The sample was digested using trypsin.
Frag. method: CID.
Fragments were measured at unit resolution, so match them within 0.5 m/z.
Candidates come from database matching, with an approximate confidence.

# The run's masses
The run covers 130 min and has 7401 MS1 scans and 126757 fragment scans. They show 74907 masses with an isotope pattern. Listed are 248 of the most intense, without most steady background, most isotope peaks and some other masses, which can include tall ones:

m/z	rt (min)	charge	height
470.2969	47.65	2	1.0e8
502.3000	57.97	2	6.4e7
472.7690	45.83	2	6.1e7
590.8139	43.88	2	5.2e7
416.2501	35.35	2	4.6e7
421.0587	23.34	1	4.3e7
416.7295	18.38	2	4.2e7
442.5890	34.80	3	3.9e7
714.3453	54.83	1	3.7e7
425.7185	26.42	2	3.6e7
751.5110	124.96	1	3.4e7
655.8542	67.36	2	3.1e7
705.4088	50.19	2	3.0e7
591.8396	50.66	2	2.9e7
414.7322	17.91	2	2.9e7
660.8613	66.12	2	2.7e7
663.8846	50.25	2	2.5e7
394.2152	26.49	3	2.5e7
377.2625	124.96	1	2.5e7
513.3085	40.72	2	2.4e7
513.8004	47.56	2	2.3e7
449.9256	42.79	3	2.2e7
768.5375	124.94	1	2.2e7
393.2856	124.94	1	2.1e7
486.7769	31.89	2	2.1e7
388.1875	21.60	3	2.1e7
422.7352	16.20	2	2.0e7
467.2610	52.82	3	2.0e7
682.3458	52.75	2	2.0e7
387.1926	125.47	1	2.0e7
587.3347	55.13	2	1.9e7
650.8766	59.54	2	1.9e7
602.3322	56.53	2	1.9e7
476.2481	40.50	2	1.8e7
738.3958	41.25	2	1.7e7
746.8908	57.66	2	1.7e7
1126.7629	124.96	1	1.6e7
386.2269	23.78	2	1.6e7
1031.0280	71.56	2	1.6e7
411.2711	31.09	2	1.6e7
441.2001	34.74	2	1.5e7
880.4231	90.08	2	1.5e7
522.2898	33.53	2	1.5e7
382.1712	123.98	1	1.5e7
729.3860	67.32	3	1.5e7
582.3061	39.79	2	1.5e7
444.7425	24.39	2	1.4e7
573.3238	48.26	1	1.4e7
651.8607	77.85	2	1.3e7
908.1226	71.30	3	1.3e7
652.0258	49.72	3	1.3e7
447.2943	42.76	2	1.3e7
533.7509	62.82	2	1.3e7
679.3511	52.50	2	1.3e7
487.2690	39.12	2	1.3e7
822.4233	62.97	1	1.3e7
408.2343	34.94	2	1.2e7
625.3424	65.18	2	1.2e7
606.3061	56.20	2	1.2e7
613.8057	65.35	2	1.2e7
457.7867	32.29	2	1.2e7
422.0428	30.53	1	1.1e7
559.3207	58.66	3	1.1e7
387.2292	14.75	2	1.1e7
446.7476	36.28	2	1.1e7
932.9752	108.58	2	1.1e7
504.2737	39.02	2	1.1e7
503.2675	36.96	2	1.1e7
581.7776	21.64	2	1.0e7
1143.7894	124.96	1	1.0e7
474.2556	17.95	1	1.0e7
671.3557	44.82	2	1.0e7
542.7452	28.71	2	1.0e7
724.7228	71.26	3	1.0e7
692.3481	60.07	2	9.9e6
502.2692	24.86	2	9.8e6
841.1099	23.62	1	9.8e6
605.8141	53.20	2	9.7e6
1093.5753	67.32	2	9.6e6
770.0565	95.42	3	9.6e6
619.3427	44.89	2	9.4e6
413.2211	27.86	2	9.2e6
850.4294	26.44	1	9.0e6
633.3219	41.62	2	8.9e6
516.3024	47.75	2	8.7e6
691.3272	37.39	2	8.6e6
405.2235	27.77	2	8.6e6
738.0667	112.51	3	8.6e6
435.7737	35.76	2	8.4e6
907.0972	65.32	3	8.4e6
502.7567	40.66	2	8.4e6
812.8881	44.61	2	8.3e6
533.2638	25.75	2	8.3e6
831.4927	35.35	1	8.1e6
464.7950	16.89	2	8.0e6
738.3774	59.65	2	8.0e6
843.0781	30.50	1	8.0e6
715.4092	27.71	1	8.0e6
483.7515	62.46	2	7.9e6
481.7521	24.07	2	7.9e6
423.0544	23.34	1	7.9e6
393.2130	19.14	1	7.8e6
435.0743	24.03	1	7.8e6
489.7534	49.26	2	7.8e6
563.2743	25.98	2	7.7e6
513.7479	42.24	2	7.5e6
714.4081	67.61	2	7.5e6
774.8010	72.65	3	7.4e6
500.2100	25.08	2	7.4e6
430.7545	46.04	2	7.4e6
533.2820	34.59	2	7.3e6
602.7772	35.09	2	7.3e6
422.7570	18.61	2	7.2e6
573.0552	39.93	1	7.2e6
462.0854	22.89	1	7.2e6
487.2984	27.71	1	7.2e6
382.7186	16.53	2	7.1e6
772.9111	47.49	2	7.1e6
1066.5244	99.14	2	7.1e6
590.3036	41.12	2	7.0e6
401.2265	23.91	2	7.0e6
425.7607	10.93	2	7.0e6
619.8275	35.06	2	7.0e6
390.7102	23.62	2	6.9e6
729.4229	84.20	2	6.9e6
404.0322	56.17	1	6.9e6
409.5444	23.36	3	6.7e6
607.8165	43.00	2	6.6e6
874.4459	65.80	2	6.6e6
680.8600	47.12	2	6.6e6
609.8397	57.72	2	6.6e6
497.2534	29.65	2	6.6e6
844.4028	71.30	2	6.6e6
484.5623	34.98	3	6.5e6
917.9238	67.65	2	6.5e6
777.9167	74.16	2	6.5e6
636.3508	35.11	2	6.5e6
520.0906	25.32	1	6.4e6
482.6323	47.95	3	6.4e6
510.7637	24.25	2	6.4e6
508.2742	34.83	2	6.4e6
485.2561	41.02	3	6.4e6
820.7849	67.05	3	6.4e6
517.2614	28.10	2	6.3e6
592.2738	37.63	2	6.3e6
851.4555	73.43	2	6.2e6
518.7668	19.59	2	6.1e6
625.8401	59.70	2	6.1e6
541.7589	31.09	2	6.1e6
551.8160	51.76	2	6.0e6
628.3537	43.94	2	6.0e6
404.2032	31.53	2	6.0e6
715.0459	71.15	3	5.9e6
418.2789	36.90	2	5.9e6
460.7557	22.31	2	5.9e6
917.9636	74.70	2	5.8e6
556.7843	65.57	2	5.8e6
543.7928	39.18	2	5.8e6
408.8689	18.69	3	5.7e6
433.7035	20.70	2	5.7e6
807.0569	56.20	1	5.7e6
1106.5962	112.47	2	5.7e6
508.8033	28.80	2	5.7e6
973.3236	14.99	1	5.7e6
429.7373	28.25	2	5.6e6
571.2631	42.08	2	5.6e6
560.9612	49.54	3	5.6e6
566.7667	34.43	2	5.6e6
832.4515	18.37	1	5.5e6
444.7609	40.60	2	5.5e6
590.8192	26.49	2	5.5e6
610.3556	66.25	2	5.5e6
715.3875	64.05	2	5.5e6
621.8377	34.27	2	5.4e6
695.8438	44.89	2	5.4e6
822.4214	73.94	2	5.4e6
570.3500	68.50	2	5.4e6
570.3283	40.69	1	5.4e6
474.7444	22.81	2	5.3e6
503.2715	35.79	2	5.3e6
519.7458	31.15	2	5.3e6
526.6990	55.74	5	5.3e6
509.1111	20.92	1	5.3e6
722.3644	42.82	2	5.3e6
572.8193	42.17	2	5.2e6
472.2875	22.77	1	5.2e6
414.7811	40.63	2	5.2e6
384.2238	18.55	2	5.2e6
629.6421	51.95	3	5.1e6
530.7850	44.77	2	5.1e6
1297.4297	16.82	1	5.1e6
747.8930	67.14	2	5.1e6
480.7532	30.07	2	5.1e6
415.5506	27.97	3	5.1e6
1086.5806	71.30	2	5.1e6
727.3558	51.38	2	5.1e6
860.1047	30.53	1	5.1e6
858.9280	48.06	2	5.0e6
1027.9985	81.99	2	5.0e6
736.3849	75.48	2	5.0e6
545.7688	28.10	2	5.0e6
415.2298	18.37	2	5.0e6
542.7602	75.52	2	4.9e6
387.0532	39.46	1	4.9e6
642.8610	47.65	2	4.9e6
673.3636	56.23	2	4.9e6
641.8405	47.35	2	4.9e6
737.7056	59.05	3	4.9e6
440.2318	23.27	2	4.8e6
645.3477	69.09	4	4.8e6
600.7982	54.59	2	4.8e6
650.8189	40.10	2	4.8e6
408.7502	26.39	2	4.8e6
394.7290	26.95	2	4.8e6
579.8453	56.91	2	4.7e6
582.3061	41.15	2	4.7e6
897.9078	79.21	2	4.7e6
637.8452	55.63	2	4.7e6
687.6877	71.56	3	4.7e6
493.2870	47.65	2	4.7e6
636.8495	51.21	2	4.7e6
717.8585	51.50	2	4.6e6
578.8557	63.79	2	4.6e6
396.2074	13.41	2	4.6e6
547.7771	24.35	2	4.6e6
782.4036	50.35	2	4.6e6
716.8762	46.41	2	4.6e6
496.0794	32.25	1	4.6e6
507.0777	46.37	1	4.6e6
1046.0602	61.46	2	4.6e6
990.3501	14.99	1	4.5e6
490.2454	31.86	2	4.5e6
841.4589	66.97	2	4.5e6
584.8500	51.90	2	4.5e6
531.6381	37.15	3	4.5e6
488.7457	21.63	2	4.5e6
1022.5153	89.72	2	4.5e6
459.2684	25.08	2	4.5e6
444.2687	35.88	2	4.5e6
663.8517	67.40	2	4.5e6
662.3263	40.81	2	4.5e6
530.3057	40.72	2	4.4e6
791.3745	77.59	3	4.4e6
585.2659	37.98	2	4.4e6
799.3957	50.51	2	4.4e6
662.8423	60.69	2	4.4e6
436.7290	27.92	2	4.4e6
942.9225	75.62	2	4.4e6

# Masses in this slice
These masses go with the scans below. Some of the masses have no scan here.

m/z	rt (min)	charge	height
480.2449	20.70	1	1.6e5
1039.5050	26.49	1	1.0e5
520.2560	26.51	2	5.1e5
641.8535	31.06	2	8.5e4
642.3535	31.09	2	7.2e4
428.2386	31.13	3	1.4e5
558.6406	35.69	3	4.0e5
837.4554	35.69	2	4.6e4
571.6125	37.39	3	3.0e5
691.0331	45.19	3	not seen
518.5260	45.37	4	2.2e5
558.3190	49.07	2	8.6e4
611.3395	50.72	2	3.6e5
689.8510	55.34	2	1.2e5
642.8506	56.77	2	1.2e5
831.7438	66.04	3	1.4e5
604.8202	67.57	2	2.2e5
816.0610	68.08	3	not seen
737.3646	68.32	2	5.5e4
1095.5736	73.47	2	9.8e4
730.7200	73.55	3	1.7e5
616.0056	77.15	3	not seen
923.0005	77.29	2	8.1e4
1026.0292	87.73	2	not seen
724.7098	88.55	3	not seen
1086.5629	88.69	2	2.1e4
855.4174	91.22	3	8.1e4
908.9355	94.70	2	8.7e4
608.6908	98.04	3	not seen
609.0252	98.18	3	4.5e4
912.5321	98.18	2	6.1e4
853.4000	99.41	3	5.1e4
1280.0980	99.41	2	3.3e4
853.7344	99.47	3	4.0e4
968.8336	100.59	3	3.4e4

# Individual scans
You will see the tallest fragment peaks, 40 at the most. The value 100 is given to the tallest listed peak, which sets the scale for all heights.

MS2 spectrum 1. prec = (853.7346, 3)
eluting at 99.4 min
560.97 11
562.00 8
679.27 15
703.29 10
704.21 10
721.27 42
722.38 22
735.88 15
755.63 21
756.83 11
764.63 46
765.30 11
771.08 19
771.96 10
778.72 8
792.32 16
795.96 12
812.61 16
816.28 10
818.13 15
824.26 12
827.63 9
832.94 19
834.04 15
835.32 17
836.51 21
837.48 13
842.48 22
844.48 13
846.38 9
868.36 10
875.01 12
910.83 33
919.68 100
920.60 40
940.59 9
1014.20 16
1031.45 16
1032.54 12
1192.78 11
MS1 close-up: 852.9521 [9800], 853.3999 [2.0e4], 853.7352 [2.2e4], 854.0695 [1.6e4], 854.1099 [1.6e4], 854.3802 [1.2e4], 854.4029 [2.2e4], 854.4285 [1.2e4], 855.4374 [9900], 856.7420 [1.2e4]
Peak assignments: y5 = 679.27, y6 +L = 792.32, y12^2 = 735.88, y13^2 +G = 764.63, y14^2 +Y = 846.38, y15^2 +F = 919.68, b6 = 721.27, b7 +F = 868.36, b8 +Y = 1031.45, b16^2 = 940.59, b20^2 = 1192.78, b6-H2O = 703.29, b6-NH3 = 704.21, b15-H2O^2 = 875.01, b6 M+1 = 722.38, b8 M+1 = 1032.54
Candidates, best first:
1. YNEQSVFYGPFEGTFLEDFIR at M+1 [very likely, 90%]

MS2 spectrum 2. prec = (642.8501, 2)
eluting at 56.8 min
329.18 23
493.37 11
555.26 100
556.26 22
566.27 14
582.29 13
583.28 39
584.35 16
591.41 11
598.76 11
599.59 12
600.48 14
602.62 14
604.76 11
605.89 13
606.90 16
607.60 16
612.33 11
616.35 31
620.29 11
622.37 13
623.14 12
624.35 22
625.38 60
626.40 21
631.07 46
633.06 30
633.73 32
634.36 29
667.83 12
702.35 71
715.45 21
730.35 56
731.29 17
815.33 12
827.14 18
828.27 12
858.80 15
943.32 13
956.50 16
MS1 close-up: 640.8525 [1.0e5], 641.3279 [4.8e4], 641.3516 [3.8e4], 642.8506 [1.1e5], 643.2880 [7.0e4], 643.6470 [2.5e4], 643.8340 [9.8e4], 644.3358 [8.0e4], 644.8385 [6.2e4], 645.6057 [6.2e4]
Peak assignments: y3 +PGR = 329.18, y5 +PE = 555.26, y6 +F = 702.35, y7 +L = 815.33, b5 = 583.28, b6 +F = 730.35, b8 +PE = 956.50, b5-NH3 = 566.27, parent-H2O^2 = 633.73, y5 M+1 = 556.26, b5 M+1 = 584.35, b6 M+1 = 731.29
Candidates, best first:
1. VLQELFPEPGR [near certain, 98%]

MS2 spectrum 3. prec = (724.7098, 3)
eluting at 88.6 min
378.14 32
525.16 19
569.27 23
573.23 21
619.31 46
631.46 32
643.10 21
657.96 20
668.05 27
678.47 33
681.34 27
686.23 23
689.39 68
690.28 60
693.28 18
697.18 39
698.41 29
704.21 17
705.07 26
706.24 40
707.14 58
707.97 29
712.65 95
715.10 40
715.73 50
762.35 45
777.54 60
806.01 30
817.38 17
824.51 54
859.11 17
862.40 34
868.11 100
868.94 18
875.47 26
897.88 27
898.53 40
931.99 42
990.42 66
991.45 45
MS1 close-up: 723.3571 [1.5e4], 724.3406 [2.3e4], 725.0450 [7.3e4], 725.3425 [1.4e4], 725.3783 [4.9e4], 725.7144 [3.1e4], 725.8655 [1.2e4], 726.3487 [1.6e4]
Peak assignments: y4 = 378.14, y7 +GIA = 619.31, y9 +VV = 817.38, y16^2 = 824.51, y17^2 +S = 868.11, y18^2 +Q = 931.99, b5 = 525.16, b12^2 = 678.47, b14^2 +VV = 777.54, b15^2 +G = 806.01, b16^2 +I = 862.40, b17^2 +A = 897.88, y17-H2O^2 = 859.11
Candidates, best first:
1. (-17.03)-QVVQSPENDIVYVVGIAGSSK [very likely, 90%]

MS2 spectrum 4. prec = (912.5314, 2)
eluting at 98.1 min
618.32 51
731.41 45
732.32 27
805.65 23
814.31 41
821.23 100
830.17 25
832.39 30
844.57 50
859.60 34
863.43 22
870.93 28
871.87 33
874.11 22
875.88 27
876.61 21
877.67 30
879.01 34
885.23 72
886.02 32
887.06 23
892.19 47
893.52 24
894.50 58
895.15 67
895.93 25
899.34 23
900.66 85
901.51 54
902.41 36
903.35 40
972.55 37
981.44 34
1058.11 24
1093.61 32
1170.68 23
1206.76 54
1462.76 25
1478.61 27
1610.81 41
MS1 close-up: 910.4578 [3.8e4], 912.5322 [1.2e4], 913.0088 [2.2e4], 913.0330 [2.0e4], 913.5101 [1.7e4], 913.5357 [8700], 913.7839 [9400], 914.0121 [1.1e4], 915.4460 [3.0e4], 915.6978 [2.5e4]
Peak assignments: y6 = 618.32, y7 +L = 731.41, y8 +L = 844.57, y9 +G = 901.51, y10 +A = 972.55, y12 +VV = 1170.68, b11 = 1093.61, b12 +L = 1206.76, b15 +NAA = 1462.76, parent-H2O^2 = 903.35, y7 M+1 = 732.32, y9 M+1 = 902.41
Candidates, best first:
1. DLVNLVVVAGLLNAAQSK [very likely, 90%]

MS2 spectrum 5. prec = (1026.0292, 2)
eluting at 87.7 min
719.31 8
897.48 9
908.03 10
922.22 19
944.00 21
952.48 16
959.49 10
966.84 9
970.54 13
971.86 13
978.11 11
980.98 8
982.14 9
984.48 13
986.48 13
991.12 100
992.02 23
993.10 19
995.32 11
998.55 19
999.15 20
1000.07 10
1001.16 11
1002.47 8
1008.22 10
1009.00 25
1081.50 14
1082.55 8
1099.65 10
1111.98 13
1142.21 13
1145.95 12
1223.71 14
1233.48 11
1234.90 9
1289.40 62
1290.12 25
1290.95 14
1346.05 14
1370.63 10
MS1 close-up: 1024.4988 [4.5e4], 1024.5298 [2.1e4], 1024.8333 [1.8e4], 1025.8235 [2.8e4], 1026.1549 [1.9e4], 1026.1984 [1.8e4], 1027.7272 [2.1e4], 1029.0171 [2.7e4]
Peak assignments: y8 = 952.48, y11 +AAE = 1223.71, y12 +F = 1370.63, b8 = 970.54, b9 +E = 1099.65, y9 or b9-H2O = 1081.50
Candidates, best first:
1. YQYLLFAAEPYEVIGFK [very likely, 90%]

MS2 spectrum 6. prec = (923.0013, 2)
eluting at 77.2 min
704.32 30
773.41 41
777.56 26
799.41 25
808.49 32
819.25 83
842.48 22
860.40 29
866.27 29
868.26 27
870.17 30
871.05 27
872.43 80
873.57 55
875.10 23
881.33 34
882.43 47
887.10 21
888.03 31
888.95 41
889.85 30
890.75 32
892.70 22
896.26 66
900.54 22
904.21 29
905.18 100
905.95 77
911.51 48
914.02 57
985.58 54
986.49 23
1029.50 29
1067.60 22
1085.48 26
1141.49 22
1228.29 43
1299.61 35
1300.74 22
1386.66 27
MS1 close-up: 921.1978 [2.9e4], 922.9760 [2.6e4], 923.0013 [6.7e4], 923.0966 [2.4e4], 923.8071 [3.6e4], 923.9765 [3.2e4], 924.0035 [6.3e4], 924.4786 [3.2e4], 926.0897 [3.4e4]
Peak assignments: y7 = 773.41, y8 +V = 872.43, y9 +I = 985.58, y12 +SQV = 1299.61, y13 +S = 1386.66, y15^2 +QT = 808.49, b8 = 860.40, y10-NH3 = 1067.60, y15-H2O^2 = 799.41, parent-H2O^2 = 914.02, y8 M+1 = 873.57, y9 M+1 = 986.49
Candidates, best first:
1. TQQTSSQVIVDLLDVAK [very likely, 90%]

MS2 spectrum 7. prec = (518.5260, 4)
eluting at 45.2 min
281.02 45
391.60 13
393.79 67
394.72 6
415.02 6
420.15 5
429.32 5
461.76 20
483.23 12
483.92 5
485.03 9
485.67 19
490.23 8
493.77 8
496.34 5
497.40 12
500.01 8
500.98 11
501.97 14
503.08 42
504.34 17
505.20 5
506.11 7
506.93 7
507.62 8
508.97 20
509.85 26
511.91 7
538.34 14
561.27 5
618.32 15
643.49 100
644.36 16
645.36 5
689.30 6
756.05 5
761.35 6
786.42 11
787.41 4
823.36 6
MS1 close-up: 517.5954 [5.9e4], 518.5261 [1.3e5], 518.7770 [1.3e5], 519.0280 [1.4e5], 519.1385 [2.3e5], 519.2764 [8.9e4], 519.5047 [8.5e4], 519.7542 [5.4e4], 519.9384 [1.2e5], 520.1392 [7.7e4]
Peak assignments: y4 = 490.23, y6 +GA = 618.32, y7 +A = 689.30, b11^2 = 538.34, b12^3 +P = 391.60, b14^3 +LP = 461.76, b16^2 +AG = 756.05, b16^3 = 504.34, b8^2 or y8^2 = 393.79, y13^2 or b13^2 = 643.49, y8 or b8 = 786.42
Candidates, best first:
1. AAALNHHAAAFPLPAGADLSR [very likely, 90%]

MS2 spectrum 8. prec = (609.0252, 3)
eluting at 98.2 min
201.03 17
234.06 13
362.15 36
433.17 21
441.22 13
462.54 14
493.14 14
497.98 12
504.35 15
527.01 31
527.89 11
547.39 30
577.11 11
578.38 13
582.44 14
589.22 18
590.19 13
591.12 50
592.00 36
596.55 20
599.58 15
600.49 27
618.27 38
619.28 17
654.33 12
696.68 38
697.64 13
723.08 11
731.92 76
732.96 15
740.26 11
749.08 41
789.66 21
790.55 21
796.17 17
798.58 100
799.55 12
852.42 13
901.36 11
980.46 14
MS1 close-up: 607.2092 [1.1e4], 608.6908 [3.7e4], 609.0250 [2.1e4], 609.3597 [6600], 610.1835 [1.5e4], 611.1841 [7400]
Peak assignments: y2 +SK = 234.06, y3 +Q = 362.15, y4 +A = 433.17, y5 +A = 504.35, y6 +N = 618.27, y9 +GLL = 901.36, y15^2 = 749.08, y16^2 +V = 798.58, b6 = 654.33, b8 +VV = 852.42, b9^2 +A = 462.54, b10 +G = 980.46, b11^2 +L = 547.39, b14^2 +LNA = 696.68, b15^2 +A = 731.92, b16^2 +Q = 796.17, y16-H2O^2 = 789.66, b15-H2O^2 = 723.08, a2 = 201.03, y6 M+1 = 619.28
Candidates, best first:
1. DLVNLVVVAGLLNAAQSK at M+1 [near certain, 99%]

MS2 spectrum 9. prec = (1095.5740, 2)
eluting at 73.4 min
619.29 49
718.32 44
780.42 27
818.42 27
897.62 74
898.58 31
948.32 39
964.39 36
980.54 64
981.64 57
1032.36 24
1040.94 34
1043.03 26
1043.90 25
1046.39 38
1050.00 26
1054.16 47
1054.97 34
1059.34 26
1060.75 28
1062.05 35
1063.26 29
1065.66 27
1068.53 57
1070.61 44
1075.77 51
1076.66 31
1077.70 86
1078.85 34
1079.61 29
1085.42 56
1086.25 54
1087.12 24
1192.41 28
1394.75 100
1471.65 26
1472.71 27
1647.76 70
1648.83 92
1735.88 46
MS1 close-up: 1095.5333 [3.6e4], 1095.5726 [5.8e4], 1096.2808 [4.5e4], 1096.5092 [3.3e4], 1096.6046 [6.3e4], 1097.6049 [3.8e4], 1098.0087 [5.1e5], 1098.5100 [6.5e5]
Peak assignments: y7 = 619.29, y8 +V = 718.32, y10 +YV = 980.54, y16 = 1647.76, b13 = 1471.65, y12 or b11-NH3 = 1192.41, b13 M+1 = 1472.71
Candidates, best first:
1. QVVQSPENDIVYVVGIAGSSK at M+1 [likely, 75%]
2. QVVQSPEN(+0.98)DIVYVVGIAGSSK [long shot, 5%]

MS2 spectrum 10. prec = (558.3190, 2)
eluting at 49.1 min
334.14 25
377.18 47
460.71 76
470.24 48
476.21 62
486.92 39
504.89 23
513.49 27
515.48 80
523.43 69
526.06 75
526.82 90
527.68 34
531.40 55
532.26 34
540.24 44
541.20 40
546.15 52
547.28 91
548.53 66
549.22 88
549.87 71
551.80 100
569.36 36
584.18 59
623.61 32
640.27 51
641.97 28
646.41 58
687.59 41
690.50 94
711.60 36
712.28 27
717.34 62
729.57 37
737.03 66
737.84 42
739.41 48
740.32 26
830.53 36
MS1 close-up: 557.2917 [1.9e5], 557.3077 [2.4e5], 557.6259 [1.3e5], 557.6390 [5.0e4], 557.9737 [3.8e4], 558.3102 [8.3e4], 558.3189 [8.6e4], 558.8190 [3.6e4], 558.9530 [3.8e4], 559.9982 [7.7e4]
Peak assignments: y3 +TEK = 377.18, y4 +V = 476.21, y5 +A = 547.28, y6 +V = 646.41, y7 +A = 717.34, y8 +L = 830.53, b5 = 470.24, b6 +V = 569.36, b7 +A = 640.27, b8 +V = 739.41, parent-H2O^2 = 549.22, b8 M+1 = 740.32
Candidates, best first:
1. GDILAVAVTEK [near certain, 99%]

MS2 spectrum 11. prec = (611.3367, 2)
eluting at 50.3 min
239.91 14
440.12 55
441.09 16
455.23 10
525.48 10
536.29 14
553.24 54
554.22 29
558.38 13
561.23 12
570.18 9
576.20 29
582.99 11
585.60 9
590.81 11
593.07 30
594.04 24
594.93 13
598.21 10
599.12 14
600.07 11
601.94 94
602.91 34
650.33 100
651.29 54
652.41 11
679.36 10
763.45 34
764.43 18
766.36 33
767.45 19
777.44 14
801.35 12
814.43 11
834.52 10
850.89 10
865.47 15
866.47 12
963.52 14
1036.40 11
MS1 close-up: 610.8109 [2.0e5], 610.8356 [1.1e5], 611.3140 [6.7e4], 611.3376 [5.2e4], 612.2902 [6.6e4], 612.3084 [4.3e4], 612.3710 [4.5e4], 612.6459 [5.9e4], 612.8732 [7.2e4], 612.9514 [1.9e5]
Peak assignments: y5 = 679.36, y6 +S = 766.36, y7 +V = 865.47, b6 = 455.23, b9 +SEY = 834.52, parent-H2O^2 = 601.94, y6 M+1 = 767.45
Candidates, best first:
1. LGGGAVSEYLVR at M+1 [near certain, 99%]

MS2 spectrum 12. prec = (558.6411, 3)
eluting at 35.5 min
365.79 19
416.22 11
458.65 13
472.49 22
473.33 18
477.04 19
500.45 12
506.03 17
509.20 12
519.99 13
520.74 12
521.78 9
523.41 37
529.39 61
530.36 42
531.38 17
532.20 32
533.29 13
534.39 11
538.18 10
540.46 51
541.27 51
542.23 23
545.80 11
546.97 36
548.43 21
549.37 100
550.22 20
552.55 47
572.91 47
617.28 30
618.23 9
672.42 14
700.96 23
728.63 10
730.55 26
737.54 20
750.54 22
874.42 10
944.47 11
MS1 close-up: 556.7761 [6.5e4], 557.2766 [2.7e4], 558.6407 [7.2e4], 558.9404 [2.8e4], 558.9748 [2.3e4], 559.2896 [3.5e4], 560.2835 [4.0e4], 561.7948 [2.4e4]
Peak assignments: y6 = 617.28, y7 +L = 730.55, y10^2 +GGV = 472.49, y14^2 = 737.54, b9 = 944.47, b10^2 +L = 529.39, b11^2 +S = 572.91, b14^2 +GQA = 700.96, b15^2 +V = 750.54, y6 M+1 = 618.23
Candidates, best first:
1. TVNRPYGGVLSGQAVR [near certain, 99%]

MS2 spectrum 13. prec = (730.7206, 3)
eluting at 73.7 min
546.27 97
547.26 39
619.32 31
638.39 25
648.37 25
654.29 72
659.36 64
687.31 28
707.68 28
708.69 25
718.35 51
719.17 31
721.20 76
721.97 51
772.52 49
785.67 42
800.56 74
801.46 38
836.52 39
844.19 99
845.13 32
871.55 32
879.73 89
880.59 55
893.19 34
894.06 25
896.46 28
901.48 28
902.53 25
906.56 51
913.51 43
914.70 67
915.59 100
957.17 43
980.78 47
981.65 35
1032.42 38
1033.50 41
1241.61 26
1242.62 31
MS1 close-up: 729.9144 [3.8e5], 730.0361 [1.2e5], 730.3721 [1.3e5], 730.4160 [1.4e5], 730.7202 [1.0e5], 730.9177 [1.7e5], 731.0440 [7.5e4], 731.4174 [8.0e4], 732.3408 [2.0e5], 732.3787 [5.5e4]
Peak assignments: y7 = 619.32, y8 +V = 718.35, y13^2 = 654.29, b12^2 = 687.31, b17^2 = 906.56, y8 M+1 = 719.17
Candidates, best first:
1. QVVQSPENDIVYVVGIAGSSK at M+1 [very likely, 85%]

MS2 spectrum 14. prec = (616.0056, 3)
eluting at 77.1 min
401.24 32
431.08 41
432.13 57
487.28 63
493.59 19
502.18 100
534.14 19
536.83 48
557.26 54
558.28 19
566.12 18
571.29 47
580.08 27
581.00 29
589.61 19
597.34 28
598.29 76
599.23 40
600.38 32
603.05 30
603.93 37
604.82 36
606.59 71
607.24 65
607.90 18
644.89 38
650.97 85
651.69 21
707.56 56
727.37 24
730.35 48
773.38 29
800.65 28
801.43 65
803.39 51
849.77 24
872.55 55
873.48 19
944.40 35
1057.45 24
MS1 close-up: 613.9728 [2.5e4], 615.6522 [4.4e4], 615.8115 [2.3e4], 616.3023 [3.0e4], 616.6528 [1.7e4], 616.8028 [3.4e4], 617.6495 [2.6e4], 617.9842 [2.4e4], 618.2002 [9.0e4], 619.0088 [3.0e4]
Peak assignments: y4 = 432.13, y7 +DLL = 773.38, y9^2 +IV = 493.59, y11^2 +QV = 607.24, b8^2 = 431.08, b9^2 +I = 487.28, b10^2 +V = 536.83, b13^2 +DLL = 707.56, b16^2 +DVA = 849.77, y8 or y16^2 = 872.55
Candidates, best first:
1. TQQTSSQVIVDLLDVAK at M+1 [very likely, 90%]

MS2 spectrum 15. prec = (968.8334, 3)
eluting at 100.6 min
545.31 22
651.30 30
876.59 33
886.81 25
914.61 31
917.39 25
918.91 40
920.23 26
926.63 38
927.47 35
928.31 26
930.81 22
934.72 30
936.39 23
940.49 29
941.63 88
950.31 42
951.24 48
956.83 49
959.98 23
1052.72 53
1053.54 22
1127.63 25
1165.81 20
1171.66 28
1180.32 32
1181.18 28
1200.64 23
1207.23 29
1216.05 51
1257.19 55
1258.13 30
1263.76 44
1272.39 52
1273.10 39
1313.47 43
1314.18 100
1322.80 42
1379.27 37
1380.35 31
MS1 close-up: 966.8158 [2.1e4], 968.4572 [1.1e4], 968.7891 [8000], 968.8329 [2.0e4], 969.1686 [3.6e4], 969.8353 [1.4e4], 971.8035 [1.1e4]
Peak assignments: y5 = 545.31, y9 = 1052.72, y10 +L = 1165.81, b6 = 651.30, b17^2 = 926.63, b21^2 = 1180.32, b22^2 +A = 1216.05, b23^2 +L = 1272.39, b24^2 +T = 1322.80, b25^2 +L = 1379.27, y17-H2O^2 = 940.49, b17-H2O^2 = 917.39, y9 M+1 = 1053.54
Candidates, best first:
1. VETHAIPEELMGTSQDLFNFVALTLK at M+1 [very likely, 90%]

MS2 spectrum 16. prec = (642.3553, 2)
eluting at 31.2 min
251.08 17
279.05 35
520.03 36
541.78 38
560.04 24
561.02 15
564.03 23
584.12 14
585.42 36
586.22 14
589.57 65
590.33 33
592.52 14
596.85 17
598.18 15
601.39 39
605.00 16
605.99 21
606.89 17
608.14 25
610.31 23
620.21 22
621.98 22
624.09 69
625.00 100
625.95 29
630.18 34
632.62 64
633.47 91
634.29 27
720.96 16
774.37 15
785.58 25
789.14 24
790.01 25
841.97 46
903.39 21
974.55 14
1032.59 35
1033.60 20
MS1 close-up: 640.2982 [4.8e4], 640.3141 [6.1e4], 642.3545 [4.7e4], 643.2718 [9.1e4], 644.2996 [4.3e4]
Peak assignments: y5 = 590.33, y8 +ALE = 903.39, y9 +E = 1032.59, y10^2 +H = 585.42, b2 +LH = 251.08, parent-H2O^2 = 632.62, y9 M+1 = 1033.60
Candidates, best first:
1. LHEALETITQK at M+1 [near certain, 98%]

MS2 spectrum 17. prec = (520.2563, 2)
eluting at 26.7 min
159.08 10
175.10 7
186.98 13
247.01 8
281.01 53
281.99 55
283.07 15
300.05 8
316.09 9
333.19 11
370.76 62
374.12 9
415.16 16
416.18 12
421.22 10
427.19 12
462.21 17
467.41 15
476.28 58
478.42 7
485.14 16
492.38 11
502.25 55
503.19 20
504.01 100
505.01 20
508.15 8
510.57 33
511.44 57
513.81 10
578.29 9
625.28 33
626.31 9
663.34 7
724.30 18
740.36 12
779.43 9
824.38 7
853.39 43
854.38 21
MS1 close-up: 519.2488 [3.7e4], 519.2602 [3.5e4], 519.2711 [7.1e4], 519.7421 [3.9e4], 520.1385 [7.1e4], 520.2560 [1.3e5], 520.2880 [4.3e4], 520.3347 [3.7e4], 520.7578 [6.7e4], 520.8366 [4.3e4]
Peak assignments: y1 +R = 175.10, y3 +AS = 333.19, y4 +E = 462.21, y5 +Y = 625.28, y6 +V = 724.30, y7 +E = 853.39, y7^2 = 427.19, b2 +SV = 186.98, b3 +E = 316.09, b4 +V = 415.16, b5 +Y = 578.29, a2 = 159.08, parent-H2O^2 = 511.44, y5 M+1 = 626.31, y7 M+1 = 854.38
Candidates, best first:
1. SVEVYEASR [near certain, 99%]

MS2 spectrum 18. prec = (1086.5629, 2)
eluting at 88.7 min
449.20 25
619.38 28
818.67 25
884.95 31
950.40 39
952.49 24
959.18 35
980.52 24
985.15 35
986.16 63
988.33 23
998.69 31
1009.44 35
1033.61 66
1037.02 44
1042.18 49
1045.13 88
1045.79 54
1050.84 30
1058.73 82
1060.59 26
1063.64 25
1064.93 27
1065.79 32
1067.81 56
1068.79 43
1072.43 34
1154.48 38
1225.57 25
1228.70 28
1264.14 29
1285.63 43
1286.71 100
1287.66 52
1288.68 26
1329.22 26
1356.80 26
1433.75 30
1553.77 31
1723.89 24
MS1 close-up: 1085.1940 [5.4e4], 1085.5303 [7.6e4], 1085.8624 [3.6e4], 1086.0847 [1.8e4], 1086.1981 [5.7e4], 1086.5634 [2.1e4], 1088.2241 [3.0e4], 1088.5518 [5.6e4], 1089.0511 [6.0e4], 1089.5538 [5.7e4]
Peak assignments: y5 = 449.20, y7 +GI = 619.38, b14 = 1553.77, b16 +GI = 1723.89, a9 = 952.49, y10 or b9 = 980.52
Candidates, best first:
1. (-17.03)-QVVQSPENDIVYVVGIAGSSK [toss-up, 60%]

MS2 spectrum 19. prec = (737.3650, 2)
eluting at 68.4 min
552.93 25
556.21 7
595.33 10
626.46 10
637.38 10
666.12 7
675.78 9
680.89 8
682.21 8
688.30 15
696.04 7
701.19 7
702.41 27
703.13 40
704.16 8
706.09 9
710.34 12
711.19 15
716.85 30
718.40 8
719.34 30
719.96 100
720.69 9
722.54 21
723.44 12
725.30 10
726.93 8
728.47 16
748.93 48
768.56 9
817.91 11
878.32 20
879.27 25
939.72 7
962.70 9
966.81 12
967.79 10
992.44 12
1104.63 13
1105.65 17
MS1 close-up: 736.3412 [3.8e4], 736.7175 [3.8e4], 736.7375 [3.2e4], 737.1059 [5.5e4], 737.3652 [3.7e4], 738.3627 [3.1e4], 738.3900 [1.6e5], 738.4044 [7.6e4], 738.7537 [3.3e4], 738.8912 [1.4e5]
Peak assignments: y7 = 879.27, y8 +I = 992.44, y9 +L = 1105.65, y11^2 +PA = 637.38, y12^2 +S = 680.89, b6 = 595.33, b7 +S = 682.21, parent-H2O^2 = 728.47
Candidates, best first:
1. (+42.01)-ASPALISDTDQWK [very likely, 90%]

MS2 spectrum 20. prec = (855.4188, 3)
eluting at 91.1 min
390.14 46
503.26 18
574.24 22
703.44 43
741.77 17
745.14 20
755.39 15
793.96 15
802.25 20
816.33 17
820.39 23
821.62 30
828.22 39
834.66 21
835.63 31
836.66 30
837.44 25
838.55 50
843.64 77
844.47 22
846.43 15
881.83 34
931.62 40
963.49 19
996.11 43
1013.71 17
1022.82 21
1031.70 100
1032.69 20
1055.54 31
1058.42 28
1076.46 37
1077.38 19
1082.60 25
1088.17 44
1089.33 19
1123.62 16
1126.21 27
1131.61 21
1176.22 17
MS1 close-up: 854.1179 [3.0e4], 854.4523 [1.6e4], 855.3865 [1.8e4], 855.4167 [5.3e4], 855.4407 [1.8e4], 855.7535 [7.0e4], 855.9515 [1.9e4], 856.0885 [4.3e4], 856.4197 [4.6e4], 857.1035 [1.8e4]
Peak assignments: y3 +SQR = 390.14, y4 +L = 503.26, y5 +A = 574.24, y6 +E = 703.44, y7 +V = 802.25, y19^2 = 1082.60, y20^2 +S = 1126.21, b9 = 963.49, b10 +L = 1076.46, b16^2 = 881.83, b17^2 +V = 931.62, b18^2 +E = 996.11, b19^2 +A = 1031.70, b20^2 +L = 1088.17, b21^2 +S = 1131.61, b10-H2O = 1058.42, b15-H2O^2 = 816.33, y13^2 or b7-H2O = 745.14, b10 M+1 = 1077.38
Candidates, best first:
1. EAISTC(+57.02)TEALSIDEELVEALSQR [near certain, 99%]

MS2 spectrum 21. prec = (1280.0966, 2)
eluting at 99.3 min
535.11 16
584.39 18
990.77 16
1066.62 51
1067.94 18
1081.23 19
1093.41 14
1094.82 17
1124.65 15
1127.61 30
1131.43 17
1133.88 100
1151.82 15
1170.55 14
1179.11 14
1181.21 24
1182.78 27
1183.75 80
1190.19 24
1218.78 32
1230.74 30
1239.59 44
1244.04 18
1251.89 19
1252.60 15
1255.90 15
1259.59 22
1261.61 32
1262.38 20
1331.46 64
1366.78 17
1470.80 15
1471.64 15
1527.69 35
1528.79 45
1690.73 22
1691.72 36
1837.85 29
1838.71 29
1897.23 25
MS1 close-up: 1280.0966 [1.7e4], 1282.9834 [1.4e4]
Peak assignments: y12 = 1470.80, y13 +G = 1527.69, y14 +Y = 1690.73, y15 +F = 1837.85, b4 = 535.11, y12 M+1 = 1471.64, y15 M+1 = 1838.71
Candidates, best first:
1. YNEQSVFYGPFEGTFLEDFIR at M+1 [likely, 75%]

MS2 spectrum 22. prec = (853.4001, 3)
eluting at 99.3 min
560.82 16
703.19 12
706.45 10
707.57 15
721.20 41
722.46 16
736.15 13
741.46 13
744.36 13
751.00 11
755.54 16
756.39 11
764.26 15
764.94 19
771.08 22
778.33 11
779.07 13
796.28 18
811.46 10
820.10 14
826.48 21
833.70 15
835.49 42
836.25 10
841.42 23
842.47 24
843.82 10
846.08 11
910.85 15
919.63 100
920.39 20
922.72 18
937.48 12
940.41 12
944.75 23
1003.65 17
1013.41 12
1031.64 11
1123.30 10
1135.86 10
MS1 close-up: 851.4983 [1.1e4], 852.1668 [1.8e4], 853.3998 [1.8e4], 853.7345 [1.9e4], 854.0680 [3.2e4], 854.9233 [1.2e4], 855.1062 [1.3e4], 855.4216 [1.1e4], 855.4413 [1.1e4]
Peak assignments: y12^2 = 736.15, y13^2 +G = 764.26, y14^2 +Y = 846.08, y15^2 +F = 919.63, b6 = 721.20, b8 +FY = 1031.64, b16^2 = 940.41, b8-H2O = 1013.41, b13-H2O^2 = 751.00
Candidates, best first:
1. YNEQSVFYGPFEGTFLEDFIR [toss-up, 60%]

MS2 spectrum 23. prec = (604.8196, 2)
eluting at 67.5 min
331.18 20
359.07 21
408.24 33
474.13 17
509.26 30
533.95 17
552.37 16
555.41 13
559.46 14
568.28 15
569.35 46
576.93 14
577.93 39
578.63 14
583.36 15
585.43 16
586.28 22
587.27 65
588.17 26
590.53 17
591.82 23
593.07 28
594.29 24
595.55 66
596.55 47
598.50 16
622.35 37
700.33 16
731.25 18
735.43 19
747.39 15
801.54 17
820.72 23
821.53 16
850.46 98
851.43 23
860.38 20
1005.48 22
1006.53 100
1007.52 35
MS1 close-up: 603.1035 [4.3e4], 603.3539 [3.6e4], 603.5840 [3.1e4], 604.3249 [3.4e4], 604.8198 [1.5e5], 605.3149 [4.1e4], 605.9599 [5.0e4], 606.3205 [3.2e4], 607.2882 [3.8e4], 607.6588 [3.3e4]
Peak assignments: y4 = 408.24, y5 +T = 509.26, y6 +L = 622.35, y7 +I = 735.43, y8 +D = 850.46, y10 +GV = 1006.53, b4 = 359.07, b5 +D = 474.13, b6 +I = 587.27, b7 +L = 700.33, b8 +T = 801.54, b10 +GF = 1005.48, a4 = 331.18, y11^2 or b6-H2O = 569.35, parent-H2O^2 = 595.55, b6 M+1 = 588.17, y8 M+1 = 851.43, y10 M+1 = 1007.52
Candidates, best first:
1. AMGVDILTGFGK [near certain, 99%]

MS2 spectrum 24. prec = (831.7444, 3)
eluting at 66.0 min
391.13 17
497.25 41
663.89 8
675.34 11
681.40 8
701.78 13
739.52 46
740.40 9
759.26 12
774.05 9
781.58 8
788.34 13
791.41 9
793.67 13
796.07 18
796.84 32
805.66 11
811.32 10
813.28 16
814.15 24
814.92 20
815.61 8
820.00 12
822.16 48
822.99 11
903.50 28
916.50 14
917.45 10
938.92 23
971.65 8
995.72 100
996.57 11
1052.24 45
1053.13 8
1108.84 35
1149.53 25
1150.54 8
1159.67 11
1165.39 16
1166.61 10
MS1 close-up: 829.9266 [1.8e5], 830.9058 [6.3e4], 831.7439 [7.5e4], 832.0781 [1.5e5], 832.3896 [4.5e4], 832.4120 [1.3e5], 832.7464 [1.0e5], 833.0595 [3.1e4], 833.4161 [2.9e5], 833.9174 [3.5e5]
Peak assignments: y5 = 675.34, y6 +L = 788.34, y7 +Q = 916.50, y13^2 = 759.26, y15^2 +C(+47.98)H = 903.50, y16^2 +A = 938.92, y17^2 +L = 995.72, y18^2 +L = 1052.24, y18^3 = 701.78, y19^2 +L = 1108.84, b3 +NYL = 391.13, a7 = 811.32, y19^3 or b13^2 = 739.52, y7 M+1 = 917.45
Candidates, best first:
1. NYLLLAC(+47.98)HASNETVQLYHLSR [likely, 75%]

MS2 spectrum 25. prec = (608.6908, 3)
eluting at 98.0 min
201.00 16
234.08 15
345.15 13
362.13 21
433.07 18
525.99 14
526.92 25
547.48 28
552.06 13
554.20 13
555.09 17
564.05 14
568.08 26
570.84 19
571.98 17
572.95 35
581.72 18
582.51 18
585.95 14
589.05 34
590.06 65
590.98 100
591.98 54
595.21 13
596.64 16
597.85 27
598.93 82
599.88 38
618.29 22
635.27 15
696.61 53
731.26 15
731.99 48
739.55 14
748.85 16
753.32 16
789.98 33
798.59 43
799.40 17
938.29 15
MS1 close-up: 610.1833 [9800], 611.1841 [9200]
Peak assignments: y2 +SK = 234.08, y3 +Q = 362.13, y4 +A = 433.07, y6 +NA = 618.29, y7 +L = 731.26, y12^2 = 585.95, y13^2 +V = 635.27, y15^2 +NL = 748.85, y16^2 +V = 798.59, b5 = 555.09, b7 +VV = 753.32, b11^2 = 547.48, b14^2 +LNA = 696.61, b15^2 +A = 731.99, y3-NH3 = 345.15, a2 = 201.00
Candidates, best first:
1. DLVNLVVVAGLLNAAQSK [near certain, 99%]

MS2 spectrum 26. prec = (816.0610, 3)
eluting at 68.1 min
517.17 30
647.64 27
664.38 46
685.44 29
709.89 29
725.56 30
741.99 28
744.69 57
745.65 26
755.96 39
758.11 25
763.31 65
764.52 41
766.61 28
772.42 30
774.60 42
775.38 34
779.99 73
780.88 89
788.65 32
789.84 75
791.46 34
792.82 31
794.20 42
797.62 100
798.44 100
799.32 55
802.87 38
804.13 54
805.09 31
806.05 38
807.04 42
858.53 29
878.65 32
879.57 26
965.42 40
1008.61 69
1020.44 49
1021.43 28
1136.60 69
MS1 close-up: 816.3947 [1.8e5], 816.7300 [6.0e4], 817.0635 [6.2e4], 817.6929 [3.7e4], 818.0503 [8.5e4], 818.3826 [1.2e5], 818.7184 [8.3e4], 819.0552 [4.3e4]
Peak assignments: y4 = 517.17, y8 = 1020.44, y15^2 = 878.65, y17^2 +PY = 1008.61, b12^2 = 664.38, b14^2 +VC(+57.02) = 794.20, b15^2 +E = 858.53, b17^2 +DV = 965.42, b20^2 +DQV = 1136.60, y8 M+1 = 1021.43
Candidates, best first:
1. GLLFPYGHEELAVC(+57.02)EDVDQVR [very likely, 90%]

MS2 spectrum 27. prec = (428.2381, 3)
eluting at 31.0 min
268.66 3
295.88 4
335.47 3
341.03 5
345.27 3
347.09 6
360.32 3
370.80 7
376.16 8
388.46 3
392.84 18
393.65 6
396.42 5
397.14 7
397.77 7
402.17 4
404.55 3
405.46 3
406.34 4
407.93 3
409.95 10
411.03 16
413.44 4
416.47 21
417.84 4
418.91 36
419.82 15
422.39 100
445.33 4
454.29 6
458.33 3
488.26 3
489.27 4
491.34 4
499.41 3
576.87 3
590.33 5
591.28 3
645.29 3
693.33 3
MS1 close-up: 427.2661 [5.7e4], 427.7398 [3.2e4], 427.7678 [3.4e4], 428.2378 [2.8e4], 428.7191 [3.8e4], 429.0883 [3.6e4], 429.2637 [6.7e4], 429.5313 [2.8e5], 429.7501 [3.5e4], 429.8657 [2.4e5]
Peak assignments: y3 +TQK = 376.16, y4 +I = 489.27, y5 +T = 590.33, y7^2 +LE = 416.47, b6 = 693.33, parent-H2O^3 = 422.39, y5 M+1 = 591.28
Candidates, best first:
1. LHEALETITQK [very likely, 95%]

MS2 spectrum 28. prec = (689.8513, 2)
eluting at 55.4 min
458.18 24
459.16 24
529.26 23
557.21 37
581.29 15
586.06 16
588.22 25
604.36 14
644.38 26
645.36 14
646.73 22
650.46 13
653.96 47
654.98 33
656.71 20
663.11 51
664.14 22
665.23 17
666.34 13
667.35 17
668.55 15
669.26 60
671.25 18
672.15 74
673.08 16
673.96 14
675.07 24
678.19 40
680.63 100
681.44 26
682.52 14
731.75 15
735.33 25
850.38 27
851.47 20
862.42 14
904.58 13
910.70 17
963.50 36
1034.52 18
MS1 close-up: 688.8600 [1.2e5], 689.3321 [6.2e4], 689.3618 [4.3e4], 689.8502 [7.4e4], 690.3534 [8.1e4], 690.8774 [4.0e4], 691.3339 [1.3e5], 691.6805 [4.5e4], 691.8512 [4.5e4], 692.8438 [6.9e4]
Peak assignments: y6 = 588.22, y7 +F = 735.33, y8 +D = 850.38, y9 +L = 963.50, y10 +A = 1034.52, b6 = 529.26, b7 +D = 644.38, parent-H2O^2 = 680.63, b7 M+1 = 645.36
Candidates, best first:
1. VGSTALDFEIGGGR [very likely, 90%]

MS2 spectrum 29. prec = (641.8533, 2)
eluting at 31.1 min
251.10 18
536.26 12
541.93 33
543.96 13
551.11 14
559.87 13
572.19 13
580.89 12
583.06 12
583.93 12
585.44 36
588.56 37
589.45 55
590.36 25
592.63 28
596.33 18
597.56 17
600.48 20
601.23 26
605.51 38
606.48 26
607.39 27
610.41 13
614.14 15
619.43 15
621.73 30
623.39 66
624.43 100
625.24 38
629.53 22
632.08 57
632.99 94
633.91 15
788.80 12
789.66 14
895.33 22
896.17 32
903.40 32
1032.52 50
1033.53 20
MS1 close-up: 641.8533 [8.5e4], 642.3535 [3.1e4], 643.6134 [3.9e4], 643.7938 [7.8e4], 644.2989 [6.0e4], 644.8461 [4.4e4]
Peak assignments: y8 = 903.40, y9 +E = 1032.52, y10^2 +H = 585.44, b2 +LH = 251.10, a5 = 536.26, parent-H2O^2 = 632.99, y9 M+1 = 1033.53
Candidates, best first:
1. LHEALETITQK [very likely, 90%]

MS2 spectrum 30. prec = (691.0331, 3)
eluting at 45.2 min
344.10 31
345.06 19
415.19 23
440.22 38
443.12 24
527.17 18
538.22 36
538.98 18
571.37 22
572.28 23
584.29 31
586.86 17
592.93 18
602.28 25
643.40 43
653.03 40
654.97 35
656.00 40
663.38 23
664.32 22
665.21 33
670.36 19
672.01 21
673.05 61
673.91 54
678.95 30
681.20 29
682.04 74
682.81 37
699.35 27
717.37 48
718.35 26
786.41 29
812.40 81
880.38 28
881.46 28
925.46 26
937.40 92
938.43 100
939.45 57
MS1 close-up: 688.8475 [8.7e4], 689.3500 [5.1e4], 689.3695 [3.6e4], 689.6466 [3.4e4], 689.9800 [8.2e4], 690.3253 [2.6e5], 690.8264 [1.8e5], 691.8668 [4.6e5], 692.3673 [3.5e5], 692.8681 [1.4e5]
Peak assignments: y11^2 = 572.28, y14^2 +AAA = 678.95, b11^2 = 538.22, b12^2 +P = 586.86, y13^2 or b13^2 = 643.40, y8 or b8 = 786.41
Candidates, best first:
1. AAALNHHAAAFPLPAGADLSR [very likely, 90%]

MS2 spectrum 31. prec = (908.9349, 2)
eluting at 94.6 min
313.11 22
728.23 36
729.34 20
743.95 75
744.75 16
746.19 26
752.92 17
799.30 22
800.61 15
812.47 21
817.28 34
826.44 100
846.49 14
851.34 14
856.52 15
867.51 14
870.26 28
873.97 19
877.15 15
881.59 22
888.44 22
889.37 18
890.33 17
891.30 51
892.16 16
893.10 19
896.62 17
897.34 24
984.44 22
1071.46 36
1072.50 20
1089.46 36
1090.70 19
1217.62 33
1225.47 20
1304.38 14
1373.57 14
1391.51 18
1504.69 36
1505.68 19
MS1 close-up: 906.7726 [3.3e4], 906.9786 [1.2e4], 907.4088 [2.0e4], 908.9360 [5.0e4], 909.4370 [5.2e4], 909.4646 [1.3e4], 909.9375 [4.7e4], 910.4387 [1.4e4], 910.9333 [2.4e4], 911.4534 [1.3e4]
Peak assignments: y2 +FF = 313.11, y7 = 728.23, y8 +A = 799.30, y9 +A = 870.26, y11 +GG = 984.44, y12 +S = 1071.46, b7 = 746.19, b12 = 1089.46, b14 +GA = 1217.62, b16 +SS = 1391.51, b17 +L = 1504.69, b16-H2O = 1373.57, y12 M+1 = 1072.50, b17 M+1 = 1505.68
Candidates, best first:
1. WFGGNLASGGAAGASSLFF [near certain, 99%]

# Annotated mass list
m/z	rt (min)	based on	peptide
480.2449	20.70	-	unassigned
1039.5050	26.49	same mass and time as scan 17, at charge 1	SVEVYEASR
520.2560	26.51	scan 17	SVEVYEASR
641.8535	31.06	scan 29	LHEALETITQK
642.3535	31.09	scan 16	LHEALETITQK at M+1
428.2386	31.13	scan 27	LHEALETITQK
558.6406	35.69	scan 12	TVNRPYGGVLSGQAVR
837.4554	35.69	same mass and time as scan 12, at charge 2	TVNRPYGGVLSGQAVR
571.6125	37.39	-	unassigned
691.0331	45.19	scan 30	AAALNHHAAAFPLPAGADLSR
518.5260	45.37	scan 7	AAALNHHAAAFPLPAGADLSR
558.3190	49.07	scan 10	GDILAVAVTEK
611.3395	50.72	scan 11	LGGGAVSEYLVR at M+1
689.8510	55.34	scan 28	VGSTALDFEIGGGR
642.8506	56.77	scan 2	VLQELFPEPGR
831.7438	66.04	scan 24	NYLLLAC(+47.98)HASNETVQLYHLSR (uncertain)
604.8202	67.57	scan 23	AMGVDILTGFGK
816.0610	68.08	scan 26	GLLFPYGHEELAVC(+57.02)EDVDQVR
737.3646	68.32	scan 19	(+42.01)-ASPALISDTDQWK
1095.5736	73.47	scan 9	QVVQSPENDIVYVVGIAGSSK at M+1 (uncertain)
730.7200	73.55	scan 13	QVVQSPENDIVYVVGIAGSSK at M+1
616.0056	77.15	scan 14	TQQTSSQVIVDLLDVAK at M+1
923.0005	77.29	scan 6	TQQTSSQVIVDLLDVAK
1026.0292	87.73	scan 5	YQYLLFAAEPYEVIGFK
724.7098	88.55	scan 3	(-17.03)-QVVQSPENDIVYVVGIAGSSK
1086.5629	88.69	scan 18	(-17.03)-QVVQSPENDIVYVVGIAGSSK (uncertain)
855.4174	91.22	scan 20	EAISTC(+57.02)TEALSIDEELVEALSQR
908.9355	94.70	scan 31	WFGGNLASGGAAGASSLFF
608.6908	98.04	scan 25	DLVNLVVVAGLLNAAQSK
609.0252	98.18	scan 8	DLVNLVVVAGLLNAAQSK at M+1
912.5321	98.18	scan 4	DLVNLVVVAGLLNAAQSK
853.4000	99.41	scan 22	YNEQSVFYGPFEGTFLEDFIR (uncertain)
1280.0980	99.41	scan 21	YNEQSVFYGPFEGTFLEDFIR at M+1 (uncertain)
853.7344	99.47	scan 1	YNEQSVFYGPFEGTFLEDFIR at M+1
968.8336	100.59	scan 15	VETHAIPEELMGTSQDLFNFVALTLK at M+1